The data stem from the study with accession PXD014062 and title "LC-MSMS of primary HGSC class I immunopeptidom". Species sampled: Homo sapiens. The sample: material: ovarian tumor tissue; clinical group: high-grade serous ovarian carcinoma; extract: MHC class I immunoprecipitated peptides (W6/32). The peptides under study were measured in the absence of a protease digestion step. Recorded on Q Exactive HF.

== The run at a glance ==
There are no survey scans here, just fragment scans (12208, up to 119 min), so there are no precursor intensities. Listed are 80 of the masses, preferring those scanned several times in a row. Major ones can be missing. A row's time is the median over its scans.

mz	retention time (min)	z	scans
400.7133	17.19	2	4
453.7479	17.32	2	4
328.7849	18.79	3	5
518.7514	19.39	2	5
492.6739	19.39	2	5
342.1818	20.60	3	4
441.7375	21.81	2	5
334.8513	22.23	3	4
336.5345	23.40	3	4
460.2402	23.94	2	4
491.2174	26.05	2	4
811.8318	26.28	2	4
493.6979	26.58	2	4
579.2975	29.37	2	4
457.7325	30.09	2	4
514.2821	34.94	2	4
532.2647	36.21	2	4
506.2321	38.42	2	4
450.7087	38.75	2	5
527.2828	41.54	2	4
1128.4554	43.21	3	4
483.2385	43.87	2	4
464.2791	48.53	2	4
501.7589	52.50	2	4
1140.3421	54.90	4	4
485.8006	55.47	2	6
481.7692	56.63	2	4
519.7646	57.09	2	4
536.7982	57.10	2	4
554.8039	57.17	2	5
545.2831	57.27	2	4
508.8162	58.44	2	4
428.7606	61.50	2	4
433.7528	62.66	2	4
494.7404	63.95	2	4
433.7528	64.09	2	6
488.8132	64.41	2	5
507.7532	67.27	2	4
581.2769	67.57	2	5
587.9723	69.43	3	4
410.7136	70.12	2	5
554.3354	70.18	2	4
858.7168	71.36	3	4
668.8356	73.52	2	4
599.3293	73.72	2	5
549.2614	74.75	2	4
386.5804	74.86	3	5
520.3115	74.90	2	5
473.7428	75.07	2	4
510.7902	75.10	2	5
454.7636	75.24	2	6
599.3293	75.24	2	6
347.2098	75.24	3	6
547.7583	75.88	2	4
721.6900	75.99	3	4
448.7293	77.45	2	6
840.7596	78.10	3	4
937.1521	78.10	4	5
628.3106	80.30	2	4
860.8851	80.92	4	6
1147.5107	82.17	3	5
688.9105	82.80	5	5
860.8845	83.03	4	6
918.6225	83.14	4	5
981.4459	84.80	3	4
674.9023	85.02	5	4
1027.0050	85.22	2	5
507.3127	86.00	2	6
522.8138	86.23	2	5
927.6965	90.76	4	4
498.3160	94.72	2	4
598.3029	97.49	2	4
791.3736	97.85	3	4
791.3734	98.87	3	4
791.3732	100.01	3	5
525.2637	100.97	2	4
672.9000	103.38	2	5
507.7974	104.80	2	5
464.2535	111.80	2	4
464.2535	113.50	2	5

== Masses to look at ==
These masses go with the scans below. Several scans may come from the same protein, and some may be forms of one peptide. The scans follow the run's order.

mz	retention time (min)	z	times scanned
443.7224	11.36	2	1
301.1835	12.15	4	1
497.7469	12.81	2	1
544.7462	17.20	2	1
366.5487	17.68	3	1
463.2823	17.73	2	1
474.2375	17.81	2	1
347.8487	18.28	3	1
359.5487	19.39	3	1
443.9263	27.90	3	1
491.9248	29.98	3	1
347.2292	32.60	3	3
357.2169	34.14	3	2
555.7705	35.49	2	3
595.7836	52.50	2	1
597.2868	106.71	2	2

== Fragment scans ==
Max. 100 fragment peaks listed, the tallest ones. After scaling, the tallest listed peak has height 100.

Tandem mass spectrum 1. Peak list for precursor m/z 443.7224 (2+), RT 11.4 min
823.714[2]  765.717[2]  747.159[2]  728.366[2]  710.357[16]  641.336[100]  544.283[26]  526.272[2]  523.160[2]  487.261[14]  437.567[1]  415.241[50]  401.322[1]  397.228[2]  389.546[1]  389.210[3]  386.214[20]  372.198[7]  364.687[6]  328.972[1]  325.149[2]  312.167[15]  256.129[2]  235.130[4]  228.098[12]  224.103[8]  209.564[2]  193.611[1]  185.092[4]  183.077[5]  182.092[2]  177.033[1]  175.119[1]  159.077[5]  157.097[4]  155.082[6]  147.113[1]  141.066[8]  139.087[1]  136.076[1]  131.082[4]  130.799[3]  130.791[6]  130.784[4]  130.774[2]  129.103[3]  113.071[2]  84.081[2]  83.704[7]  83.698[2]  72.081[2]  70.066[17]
Explained peaks:
y1 +R	175.119
y3 +PN	386.214
y4 +T	487.261
y5 +G	544.283
y6 +P	641.336
y7 +S	728.366
y7++	364.687
b2 +GT	159.077
y4-H2O++	235.130
y5-H2O	526.272
y6-H2O++	312.167
y7-H2O	710.357
b2-H2O	141.066
b3-H2O	228.098
b4-H2O	325.149
a2	131.082
internal-PG	155.082
internal-SP-CO	157.097
internal-SP	185.092
internal-PGT	256.129
imm(P)	70.066
Call: GTSPGTPNR
Confidence in the match: 99%
From: Prolow-density lipoprotein receptor-related protein 1 (LRP1, Q07954)

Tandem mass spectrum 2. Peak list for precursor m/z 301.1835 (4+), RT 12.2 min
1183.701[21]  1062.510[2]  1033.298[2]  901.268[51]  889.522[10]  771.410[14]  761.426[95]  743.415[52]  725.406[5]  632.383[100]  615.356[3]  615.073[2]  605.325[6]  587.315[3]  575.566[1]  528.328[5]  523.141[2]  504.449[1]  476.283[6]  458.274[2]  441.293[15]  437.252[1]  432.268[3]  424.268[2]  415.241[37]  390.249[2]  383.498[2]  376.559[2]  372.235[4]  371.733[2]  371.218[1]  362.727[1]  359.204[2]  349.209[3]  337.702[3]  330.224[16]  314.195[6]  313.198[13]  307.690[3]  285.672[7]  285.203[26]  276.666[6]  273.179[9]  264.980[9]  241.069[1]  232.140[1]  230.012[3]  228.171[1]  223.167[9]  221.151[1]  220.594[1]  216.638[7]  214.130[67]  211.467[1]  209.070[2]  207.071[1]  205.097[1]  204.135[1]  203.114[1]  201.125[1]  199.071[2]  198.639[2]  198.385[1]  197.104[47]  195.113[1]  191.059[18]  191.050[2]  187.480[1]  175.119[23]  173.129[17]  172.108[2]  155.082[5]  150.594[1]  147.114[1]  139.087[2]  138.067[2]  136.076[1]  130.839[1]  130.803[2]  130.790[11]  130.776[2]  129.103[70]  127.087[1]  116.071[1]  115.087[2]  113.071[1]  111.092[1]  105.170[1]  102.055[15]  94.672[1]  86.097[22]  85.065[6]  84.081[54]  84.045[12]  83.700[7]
Explained peaks:
y1 +R	175.119
y3 +TR	432.268
y3++	216.638
y4++ +I	273.179
y5 +S	632.383
y5+++	211.467
y6 +E	761.426
y7 +K	889.522
b2 +GR	214.130
b3 +V	313.198
b4 +K	441.293
b4++	221.151
b5++ +E	285.672
y2-NH3	314.195
y3-NH3	415.241
y4-NH3	528.328
y5-NH3	615.356
y5-H2O++	307.690
y6-H2O	743.415
b2-NH3	197.104
b4-NH3	424.268
b5-H2O++	276.666
a3	285.203
internal-SI-CO	173.129
internal-SI	201.125
internal-VK	228.171
internal-SITR	458.274
imm(E-H2O)	84.045
imm(K-NH3)	84.081
imm(L/I)	86.097
imm(E)	102.055
Call: GRVKESITRR
Confidence in the match: 99%
From: Filamin-A (FLNA, P21333)

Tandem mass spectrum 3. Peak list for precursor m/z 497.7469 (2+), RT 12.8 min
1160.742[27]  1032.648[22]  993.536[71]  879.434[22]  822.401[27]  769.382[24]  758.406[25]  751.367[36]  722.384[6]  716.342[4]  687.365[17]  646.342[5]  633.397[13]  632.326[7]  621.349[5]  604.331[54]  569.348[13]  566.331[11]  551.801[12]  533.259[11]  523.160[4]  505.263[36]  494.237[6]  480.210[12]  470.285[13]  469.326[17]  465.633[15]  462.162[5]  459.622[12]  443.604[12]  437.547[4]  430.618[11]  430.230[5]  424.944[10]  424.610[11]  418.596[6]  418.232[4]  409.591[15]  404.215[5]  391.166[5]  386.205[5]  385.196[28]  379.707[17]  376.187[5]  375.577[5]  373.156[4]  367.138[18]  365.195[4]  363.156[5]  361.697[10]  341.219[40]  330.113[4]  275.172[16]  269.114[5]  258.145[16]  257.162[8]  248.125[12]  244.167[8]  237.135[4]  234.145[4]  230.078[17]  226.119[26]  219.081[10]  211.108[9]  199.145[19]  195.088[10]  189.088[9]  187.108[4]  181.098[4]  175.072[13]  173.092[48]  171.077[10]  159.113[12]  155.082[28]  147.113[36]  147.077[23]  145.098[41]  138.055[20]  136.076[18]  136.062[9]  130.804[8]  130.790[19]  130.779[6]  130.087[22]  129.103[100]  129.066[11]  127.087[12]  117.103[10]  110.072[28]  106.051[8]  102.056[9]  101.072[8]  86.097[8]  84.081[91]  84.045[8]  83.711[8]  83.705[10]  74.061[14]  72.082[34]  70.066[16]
Explained peaks:
y1 +K	147.113
y2 +Q	275.172
y3 +E	404.215
y4 +T	505.263
y5 +V	604.331
y6 +M(+15.99)	751.367
y6++	376.187
y7 +A	822.401
b2 +AT	173.092
b4 +AM(+15.99)	391.166
y1-H2O	129.103
y1-NH3	130.087
y2-H2O	257.162
y2-NH3	258.145
y3-H2O	386.205
y6-CH4SO	687.365
y7-CH4SO	758.406
b2-H2O	155.082
b3-H2O	226.119
b4-H2O	373.156
a2	145.098
imm(V)	72.082
imm(T)	74.061
imm(E-H2O)	84.045
imm(K-NH3)	84.081
imm(Q)	101.072
imm(E)	102.056
Call: ATAM(+15.99)VTEQK
Confidence in the match: 99%
From: Granule associated Rac and RHOG effector protein 1 (GARRE1, O15063)

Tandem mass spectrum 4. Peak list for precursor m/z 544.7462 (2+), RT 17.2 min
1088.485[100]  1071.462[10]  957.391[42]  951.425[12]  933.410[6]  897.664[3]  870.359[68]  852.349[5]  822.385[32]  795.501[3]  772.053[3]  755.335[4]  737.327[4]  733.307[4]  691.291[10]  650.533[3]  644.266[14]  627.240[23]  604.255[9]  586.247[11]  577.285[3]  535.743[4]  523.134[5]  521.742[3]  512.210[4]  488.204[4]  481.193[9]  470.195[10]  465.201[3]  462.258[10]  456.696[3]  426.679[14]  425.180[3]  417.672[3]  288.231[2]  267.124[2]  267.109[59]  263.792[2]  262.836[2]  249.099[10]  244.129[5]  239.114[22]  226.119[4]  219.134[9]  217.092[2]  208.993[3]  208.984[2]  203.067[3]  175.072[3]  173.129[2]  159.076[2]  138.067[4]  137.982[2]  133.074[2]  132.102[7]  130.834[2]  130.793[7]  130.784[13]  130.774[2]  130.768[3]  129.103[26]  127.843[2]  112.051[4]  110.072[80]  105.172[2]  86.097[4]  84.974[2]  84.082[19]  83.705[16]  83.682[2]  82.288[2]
Explained peaks:
y1 +L	132.102
y2 +S	219.134
y4 +KD	462.258
y5 +D	577.285
y8 +SAS	822.385
y9 +E	951.425
b2 +HE	267.109
b4 +SA	425.180
b5 +S	512.210
b6 +D	627.240
b7 +K	755.335
b8 +D	870.359
b9 +S	957.391
y9-H2O	933.410
b2-H2O	249.099
b7-H2O	737.327
b8-H2O	852.349
b8-H2O++	426.679
b9-H2O++	470.195
a2	239.114
precursor-H2O++	535.743
precursor	1088.485
internal-SA	159.076
internal-SD-CO	175.072
internal-SD	203.067
internal-DK	244.129
imm(K-NH3)	84.082
imm(L/I)	86.097
imm(H)	110.072
Call: HESASDKDSL
Confidence in the match: 99%
From: Protein PRRC2C (PRRC2C, Q9Y520)

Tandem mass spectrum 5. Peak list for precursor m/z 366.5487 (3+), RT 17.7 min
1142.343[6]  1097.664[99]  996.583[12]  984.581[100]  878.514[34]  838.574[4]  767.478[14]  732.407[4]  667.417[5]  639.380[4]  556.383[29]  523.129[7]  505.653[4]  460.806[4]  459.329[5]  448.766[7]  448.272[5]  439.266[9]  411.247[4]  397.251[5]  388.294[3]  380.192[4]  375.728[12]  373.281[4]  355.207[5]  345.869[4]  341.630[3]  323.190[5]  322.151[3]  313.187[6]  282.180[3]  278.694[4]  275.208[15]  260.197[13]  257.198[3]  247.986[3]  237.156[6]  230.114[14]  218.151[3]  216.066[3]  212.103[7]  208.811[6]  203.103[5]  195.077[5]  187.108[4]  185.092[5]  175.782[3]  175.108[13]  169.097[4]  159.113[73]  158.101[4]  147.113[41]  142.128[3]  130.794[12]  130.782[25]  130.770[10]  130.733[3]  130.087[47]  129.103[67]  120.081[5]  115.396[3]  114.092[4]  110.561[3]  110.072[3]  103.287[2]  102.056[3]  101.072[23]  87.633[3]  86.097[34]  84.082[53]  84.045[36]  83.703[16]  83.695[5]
Explained peaks:
y1 +K	147.113
y2 +L	260.197
y3 +L	373.281
y5 +EH	639.380
y6 +K	767.478
y7++ +Q	448.272
y8 +T	996.583
b2 +TT	203.103
y1-H2O	129.103
y1-NH3	130.087
y6-NH3++	375.728
y7-NH3	878.514
y7-H2O++	439.266
b2-H2O	185.092
a2	175.108
internal-EHL	380.192
imm(E-H2O)	84.045
imm(K-NH3)	84.082
imm(L/I)	86.097
imm(Q)	101.072
imm(E)	102.056
imm(H)	110.072
Call: TTQKEHLLK
Confidence in the match: 99%
From: WD repeat-containing protein 1 (WDR1, O75083)

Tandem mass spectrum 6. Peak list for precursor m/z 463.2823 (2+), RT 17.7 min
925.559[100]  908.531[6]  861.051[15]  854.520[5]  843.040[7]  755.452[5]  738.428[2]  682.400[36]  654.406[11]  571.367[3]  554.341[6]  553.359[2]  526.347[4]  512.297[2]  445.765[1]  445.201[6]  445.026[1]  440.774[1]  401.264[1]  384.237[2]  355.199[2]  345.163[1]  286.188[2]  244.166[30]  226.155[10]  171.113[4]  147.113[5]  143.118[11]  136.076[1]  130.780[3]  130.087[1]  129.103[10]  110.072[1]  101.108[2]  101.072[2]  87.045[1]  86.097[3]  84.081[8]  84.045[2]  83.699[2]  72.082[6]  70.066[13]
Explained peaks:
y1 +K	147.113
y2 +P	244.166
y7	755.452
y8 +V	854.520
b2 +AV	171.113
b4 +GR	384.237
b6 +GL	554.341
b7 +Q	682.400
y1-H2O	129.103
y1-NH3	130.087
y2-H2O	226.155
y3-NH3	355.199
y7-NH3	738.428
a2	143.118
a6	526.347
a7	654.406
precursor	925.559
imm(P)	70.066
imm(V)	72.082
imm(Q-NH3)	84.045
imm(K-NH3)	84.081
imm(L/I)	86.097
imm(Q)	101.072
imm(K)	101.108
Call: AVGRGLQPK
Confidence in the match: 99%
From: Filamin-A (FLNA, P21333)

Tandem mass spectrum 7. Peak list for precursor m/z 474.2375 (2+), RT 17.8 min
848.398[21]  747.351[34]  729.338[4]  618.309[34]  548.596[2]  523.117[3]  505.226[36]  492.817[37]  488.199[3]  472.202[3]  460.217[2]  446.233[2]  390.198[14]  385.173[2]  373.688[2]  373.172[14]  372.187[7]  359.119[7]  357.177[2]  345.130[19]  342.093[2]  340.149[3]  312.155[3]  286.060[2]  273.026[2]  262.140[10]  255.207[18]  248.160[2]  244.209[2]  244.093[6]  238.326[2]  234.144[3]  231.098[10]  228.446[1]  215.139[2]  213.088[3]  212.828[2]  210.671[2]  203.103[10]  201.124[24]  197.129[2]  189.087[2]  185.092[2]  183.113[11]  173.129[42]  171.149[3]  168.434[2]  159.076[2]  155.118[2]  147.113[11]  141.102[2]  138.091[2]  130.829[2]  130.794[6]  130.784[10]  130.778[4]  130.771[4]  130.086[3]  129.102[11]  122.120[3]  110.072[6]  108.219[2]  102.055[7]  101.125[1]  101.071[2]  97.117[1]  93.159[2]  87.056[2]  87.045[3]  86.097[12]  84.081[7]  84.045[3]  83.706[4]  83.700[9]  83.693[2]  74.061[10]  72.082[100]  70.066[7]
Explained peaks:
y1 +K	147.113
y2 +D	262.140
y3 +Q	390.198
y4 +D	505.226
y5 +I	618.309
y6 +E	747.351
y7 +T	848.398
b2 +VT	201.124
y1-H2O	129.102
y1-NH3	130.086
y3-H2O	372.187
y3-NH3	373.172
y4-NH3	488.199
y6-H2O	729.338
b2-H2O	183.113
b3-H2O	312.155
a2	173.129
internal-TE-CO	203.103
internal-TE-H2O	213.088
internal-TE	231.098
internal-DQ	244.093
internal-IDQ	357.177
internal-DQD	359.119
internal-IDQD	472.202
imm(V)	72.082
imm(T)	74.061
imm(E-H2O)	84.045
imm(K-NH3)	84.081
imm(L/I)	86.097
imm(Q)	101.071
imm(E)	102.055
Call: VTEIDQDK
Confidence in the match: 99%
From: Filamin-A (FLNA, P21333)

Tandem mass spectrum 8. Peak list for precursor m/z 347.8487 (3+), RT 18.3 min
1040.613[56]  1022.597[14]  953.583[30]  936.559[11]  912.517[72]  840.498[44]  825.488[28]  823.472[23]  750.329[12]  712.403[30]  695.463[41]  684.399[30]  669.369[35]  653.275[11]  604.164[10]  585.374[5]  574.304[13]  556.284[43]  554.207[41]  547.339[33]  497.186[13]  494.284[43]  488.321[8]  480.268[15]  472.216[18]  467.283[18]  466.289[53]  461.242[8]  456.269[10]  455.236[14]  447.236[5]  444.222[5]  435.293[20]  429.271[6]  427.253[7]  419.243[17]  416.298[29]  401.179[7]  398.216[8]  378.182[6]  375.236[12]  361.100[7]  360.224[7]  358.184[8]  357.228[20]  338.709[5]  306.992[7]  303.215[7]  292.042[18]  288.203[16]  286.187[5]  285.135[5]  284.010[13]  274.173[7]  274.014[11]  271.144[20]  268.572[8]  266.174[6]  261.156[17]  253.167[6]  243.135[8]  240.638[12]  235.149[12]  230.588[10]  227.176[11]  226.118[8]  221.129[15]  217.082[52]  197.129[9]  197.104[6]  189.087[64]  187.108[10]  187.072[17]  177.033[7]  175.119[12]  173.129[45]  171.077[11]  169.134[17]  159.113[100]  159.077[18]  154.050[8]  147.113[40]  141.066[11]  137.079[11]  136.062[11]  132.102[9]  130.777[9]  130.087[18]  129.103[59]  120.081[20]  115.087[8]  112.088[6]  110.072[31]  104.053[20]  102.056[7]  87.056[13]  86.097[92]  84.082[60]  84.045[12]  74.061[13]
Explained peaks:
y1 +K	147.113
y1++	74.061
y2 +N	261.156
y3 +H	398.216
y4 +G	455.236
y5 +T	556.284
y6 +I	669.369
b2 +SV	187.108
y1-H2O	129.103
y1-NH3	130.087
b3-H2O	226.118
a2	159.113
imm(E-H2O)	84.045
imm(K-NH3)	84.082
imm(L/I)	86.097
imm(N)	87.056
imm(E)	102.056
imm(H)	110.072
Call: SVGEITGHNK
Confidence in the match: 99%
From: WD repeat-containing protein 1 (WDR1, O75083)

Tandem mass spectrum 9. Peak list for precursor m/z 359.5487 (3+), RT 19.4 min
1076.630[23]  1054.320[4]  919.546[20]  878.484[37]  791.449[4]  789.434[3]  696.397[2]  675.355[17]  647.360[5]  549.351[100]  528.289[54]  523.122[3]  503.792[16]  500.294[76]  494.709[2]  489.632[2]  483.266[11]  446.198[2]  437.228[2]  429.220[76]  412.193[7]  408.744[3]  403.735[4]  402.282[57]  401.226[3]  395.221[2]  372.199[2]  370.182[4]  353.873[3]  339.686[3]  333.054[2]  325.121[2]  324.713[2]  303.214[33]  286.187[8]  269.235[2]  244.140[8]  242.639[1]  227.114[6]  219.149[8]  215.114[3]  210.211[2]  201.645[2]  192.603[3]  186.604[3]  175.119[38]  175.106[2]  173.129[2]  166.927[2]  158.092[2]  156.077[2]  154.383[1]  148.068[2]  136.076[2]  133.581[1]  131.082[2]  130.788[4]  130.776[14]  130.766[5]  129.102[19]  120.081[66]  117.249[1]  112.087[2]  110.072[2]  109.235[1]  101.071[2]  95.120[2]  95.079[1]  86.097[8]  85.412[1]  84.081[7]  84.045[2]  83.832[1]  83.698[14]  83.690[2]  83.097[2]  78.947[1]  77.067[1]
Explained peaks:
y1 +R	175.119
y2 +K	303.214
y3 +V	402.282
y3++	201.645
y4 +F	549.351
y5++ +V	324.713
b2 +SR	244.140
b3 +Q	372.199
b3++	186.604
b4 +G	429.220
b4++	215.114
b5 +V	528.289
b6 +F	675.355
y1-NH3	158.092
y2-NH3	286.187
y7-NH3++	408.744
b2-NH3	227.114
b4-NH3	412.193
a4	401.226
a5	500.294
a6	647.360
precursor-NH3+++	353.873
precursor	1076.630
imm(Q-NH3)	84.045
imm(K-NH3)	84.081
imm(Q)	101.071
imm(R-NH3)	112.087
imm(F)	120.081
Call: SRQGVFVKR
Confidence in the match: 99%
From: Interferon regulatory factor 8 (IRF8, Q02556)

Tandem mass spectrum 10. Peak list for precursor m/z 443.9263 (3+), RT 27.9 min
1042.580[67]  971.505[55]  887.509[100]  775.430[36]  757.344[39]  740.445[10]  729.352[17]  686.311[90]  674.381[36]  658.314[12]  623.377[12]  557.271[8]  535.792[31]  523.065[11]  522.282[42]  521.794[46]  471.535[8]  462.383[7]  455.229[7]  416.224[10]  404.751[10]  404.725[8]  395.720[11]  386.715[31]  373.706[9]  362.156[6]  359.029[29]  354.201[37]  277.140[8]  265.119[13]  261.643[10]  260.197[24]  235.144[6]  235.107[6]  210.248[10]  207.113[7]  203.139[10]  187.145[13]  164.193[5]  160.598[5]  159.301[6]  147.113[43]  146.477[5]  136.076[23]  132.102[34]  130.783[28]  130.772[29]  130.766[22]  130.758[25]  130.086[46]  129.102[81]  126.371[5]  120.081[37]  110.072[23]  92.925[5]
Explained peaks:
y1 +K	147.113
y2 +I	260.197
y5 +TYV	623.377
y7++ +GK	404.751
b4	522.282
b4++	261.643
b6++ +GK	354.201
b7++ +T	404.725
b8 +Y	971.505
b9++ +V	535.792
y1-H2O	129.102
y1-NH3	130.086
b2-NH3	277.140
b7-H2O++	395.720
imm(H)	110.072
imm(Y)	136.076
Call: HRIDGKTYVIK
Confidence in the match: 99%
From: Interferon-induced, double-stranded RNA-activated protein kinase (EIF2AK2, P19525)

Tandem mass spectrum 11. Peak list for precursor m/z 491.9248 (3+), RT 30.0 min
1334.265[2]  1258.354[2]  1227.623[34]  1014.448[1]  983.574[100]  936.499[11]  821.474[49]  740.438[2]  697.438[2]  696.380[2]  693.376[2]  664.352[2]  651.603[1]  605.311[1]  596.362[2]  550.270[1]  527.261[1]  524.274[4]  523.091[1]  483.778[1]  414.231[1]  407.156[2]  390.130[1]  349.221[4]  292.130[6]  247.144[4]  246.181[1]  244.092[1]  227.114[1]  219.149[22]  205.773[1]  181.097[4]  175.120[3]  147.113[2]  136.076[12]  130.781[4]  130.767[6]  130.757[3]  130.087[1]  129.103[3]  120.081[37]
Explained peaks:
y1 +K	147.113
y2 +V	246.181
y5 +GRH	596.362
y7 +PQ	821.474
y8 +D	936.499
y10 +YQ	1227.623
b2 +FV	247.144
y1-H2O	129.103
y1-NH3	130.087
y9-NH3++	524.274
y10-H2O++	605.311
a2	219.149
internal-QD	244.092
internal-YQ	292.130
internal-YQD	407.156
imm(F)	120.081
imm(Y)	136.076
Call: FVYQDPQGRHVK
Confidence in the match: 99%
From: DNA damage-binding protein 1 (DDB1, Q16531)

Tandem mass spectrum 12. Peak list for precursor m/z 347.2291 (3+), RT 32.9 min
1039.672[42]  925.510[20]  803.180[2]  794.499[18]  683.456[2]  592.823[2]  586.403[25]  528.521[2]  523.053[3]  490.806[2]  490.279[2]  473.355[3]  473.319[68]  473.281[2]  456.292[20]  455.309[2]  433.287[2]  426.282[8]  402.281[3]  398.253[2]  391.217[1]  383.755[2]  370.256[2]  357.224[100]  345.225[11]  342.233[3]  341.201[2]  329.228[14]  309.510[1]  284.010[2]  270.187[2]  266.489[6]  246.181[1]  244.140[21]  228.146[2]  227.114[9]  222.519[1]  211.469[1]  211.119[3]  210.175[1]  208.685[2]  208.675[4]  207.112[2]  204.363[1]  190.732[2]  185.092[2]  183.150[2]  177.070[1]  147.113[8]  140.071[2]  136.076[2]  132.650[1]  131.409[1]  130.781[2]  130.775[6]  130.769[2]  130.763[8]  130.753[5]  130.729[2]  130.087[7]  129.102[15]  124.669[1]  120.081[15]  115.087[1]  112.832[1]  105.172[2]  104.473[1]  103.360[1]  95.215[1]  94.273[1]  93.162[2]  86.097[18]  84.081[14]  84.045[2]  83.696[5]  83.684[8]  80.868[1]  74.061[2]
Explained peaks:
y1 +K	147.113
y1++	74.061
y2 +V	246.181
y3 +R	402.281
y4 +A	473.319
y5 +L	586.403
y6 +P	683.456
y6++	342.233
b2 +SR	244.140
b3 +L	357.224
b7	794.499
y1-H2O	129.102
y1-NH3	130.087
y4-H2O	455.309
y4-NH3	456.292
b2-NH3	227.114
a3	329.228
precursor	1039.672
internal-AR	228.146
imm(K-NH3)	84.081
imm(L/I)	86.097
Call: SRLPLARVK
Confidence in the match: 99%
From: DNA polymerase epsilon subunit 4 (POLE4, Q9NR33)

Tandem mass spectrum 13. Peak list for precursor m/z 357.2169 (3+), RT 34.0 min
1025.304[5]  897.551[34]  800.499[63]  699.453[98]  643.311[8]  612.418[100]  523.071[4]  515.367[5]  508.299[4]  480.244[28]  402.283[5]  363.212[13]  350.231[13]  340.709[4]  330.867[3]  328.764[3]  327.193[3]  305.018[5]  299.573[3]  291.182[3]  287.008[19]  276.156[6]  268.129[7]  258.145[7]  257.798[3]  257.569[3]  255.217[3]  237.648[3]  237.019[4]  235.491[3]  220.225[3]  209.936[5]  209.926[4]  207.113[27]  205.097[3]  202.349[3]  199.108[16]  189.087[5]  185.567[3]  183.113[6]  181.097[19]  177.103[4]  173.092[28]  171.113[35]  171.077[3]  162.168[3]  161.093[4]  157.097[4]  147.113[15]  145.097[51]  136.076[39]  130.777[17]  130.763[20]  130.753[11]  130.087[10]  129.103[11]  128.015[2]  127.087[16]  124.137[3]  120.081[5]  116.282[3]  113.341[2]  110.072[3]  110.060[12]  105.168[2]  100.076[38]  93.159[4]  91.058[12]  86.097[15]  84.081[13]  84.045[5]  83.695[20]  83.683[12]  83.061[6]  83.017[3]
Explained peaks:
y1 +K	147.113
y3 +RV	402.283
y4 +I	515.367
y5 +P	612.418
y6 +S	699.453
y6++	350.231
y7 +T	800.499
y8 +P	897.551
b2 +AT	173.092
y1-H2O	129.103
y1-NH3	130.087
a2	145.097
internal-TS-CO	161.093
internal-TS-H2O	171.077
internal-TP-CO	171.113
internal-TP-H2O	181.097
internal-TS	189.087
internal-TP	199.108
imm(K-NH3)	84.081
imm(L/I)	86.097
Call: ATPTSPIRVK
Confidence in the match: 99%
From: Filamin-A (FLNA, P21333)

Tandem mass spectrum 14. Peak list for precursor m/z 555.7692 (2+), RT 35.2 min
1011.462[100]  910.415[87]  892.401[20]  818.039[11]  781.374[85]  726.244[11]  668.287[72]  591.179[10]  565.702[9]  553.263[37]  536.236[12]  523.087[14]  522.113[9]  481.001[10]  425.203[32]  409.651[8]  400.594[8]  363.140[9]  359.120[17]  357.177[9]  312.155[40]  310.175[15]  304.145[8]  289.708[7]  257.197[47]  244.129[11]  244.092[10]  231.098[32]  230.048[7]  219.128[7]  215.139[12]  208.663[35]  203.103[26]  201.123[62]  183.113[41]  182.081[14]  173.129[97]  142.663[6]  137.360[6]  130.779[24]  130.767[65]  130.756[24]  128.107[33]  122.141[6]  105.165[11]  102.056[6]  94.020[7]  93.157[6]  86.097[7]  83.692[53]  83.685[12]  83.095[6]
Against scan 7, the neutral mass is about 163.06 Da heavier. The peaks in common include that scan's b2. Shifted by that mass: scan 7's y1 to 310.175 (y2 here), y2 to 425.203 (y3 here), y3 to 553.263 (y4 here), y4 to 668.287 (y5 here), y5 to 781.374 (y6 here).
Explained peaks:
y1 +Y	182.081
y2 +K	310.175
y3 +D	425.203
y4 +Q	553.263
y5 +D	668.287
y6 +I	781.374
y7 +E	910.415
y8 +T	1011.462
b2 +VT	201.123
y4-NH3	536.236
y7-H2O	892.401
b2-H2O	183.113
b3-H2O	312.155
a2	173.129
internal-TE-CO	203.103
internal-TE	231.098
internal-DQ	244.092
internal-DK	244.129
internal-IDQ	357.177
internal-DQD	359.120
imm(L/I)	86.097
imm(E)	102.056
Call: VTEIDQDKY
Confidence in the match: 99%
From: Filamin-A (FLNA, P21333)

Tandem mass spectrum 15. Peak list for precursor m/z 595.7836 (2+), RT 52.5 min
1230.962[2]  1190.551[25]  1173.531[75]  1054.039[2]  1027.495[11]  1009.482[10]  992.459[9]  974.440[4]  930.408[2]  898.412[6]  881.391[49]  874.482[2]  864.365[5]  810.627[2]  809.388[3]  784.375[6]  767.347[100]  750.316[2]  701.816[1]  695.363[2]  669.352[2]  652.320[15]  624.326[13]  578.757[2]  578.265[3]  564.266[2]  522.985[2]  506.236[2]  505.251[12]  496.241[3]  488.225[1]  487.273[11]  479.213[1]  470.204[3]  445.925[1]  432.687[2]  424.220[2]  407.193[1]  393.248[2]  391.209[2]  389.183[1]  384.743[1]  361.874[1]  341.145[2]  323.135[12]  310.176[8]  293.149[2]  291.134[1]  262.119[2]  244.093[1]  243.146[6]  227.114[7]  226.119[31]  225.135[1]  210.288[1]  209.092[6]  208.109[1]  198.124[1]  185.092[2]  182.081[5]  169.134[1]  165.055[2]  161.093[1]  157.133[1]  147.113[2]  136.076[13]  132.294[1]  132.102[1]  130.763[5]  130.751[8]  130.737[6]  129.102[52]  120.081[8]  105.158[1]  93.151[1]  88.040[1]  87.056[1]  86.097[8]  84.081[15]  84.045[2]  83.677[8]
Explained peaks:
y1 +Y	182.081
y2 +K	310.176
y3 +N	424.220
b3 +SRF	391.209
b4 +N	505.251
b5 +F	652.320
b6 +D	767.347
b7 +N	881.391
b8 +K	1009.482
y2-NH3	293.149
y3-NH3	407.193
b2-NH3	227.114
b4-NH3	488.225
b6-NH3	750.316
b7-NH3	864.365
b7-NH3++	432.687
b8-NH3	992.459
b8-H2O++	496.241
a5	624.326
precursor	1190.551
internal-NK	243.146
internal-FN	262.119
imm(K-NH3)	84.081
imm(N)	87.056
imm(D)	88.040
imm(F)	120.081
imm(Y)	136.076
Call: SRFNFDNKY
Confidence in the match: 99%
From: Protein strawberry notch homolog 1 (SBNO1, A3KN83)

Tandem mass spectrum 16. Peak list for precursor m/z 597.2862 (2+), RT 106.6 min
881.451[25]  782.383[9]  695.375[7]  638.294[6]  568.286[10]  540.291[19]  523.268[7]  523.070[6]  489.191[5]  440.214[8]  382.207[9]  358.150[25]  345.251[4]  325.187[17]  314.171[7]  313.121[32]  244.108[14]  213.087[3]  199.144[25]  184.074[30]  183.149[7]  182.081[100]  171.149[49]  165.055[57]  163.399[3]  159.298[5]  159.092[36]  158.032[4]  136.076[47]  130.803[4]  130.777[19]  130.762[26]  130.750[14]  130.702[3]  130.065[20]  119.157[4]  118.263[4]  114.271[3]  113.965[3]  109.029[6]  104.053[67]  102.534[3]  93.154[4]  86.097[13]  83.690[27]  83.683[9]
Explained peaks:
y1 +Y	182.081
y2 +M	313.121
b2 +VV	199.144
b3 +D	314.171
b7	695.375
b8 +W	881.451
a2	171.149
internal-DP	213.087
internal-GW	244.108
internal-PLN	325.187
internal-NGW	358.150
internal-PLNG	382.207
internal-DPLN	440.214
internal-NGWM	489.191
internal-PLNGW	568.286
imm(L/I)	86.097
imm(M)	104.053
imm(Y)	136.076
imm(W)	159.092
Call: VVDPLNGWMY
Confidence in the match: 99%
From: Prolow-density lipoprotein receptor-related protein 1 (LRP1, Q07954)

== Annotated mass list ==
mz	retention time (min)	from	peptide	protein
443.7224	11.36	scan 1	GTSPGTPNR	LRP1
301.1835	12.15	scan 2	GRVKESITRR	FLNA
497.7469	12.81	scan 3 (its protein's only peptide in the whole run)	ATAM(+15.99)VTEQK	GARRE1 (rests on one peptide)
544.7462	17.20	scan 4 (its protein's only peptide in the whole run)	HESASDKDSL	PRRC2C (rests on one peptide)
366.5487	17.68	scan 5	TTQKEHLLK	WDR1
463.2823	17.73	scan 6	AVGRGLQPK	FLNA
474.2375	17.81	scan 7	VTEIDQDK	FLNA
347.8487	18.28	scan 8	SVGEITGHNK	WDR1
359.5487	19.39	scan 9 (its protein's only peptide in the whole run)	SRQGVFVKR	IRF8 (rests on one peptide)
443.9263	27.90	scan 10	HRIDGKTYVIK	EIF2AK2
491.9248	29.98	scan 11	FVYQDPQGRHVK	DDB1
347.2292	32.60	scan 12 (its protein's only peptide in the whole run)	SRLPLARVK	POLE4 (rests on one peptide)
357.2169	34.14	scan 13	ATPTSPIRVK	FLNA
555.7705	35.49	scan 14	VTEIDQDKY	FLNA
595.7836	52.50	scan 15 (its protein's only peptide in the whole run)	SRFNFDNKY	SBNO1 (rests on one peptide)
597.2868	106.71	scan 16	VVDPLNGWMY	LRP1

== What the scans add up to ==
- Scans 1 and 16: 2 peptides of Prolow-density lipoprotein receptor-related protein 1 (LRP1, Q07954). These scans cover residues 654-663 and 2246-2254 of its 4544 residues.
- Scans 2, 6, 7, 13 and 14: 5 peptides of Filamin-A (FLNA, P21333). These scans cover residues 485-493, 856-865, 2138-2147 and 2380-2388 of its 2647 residues.
- Scans 5 and 8: 2 peptides of WD repeat-containing protein 1 (WDR1, O75083). These scans cover residues 87-95 and 138-147 of its 606 residues.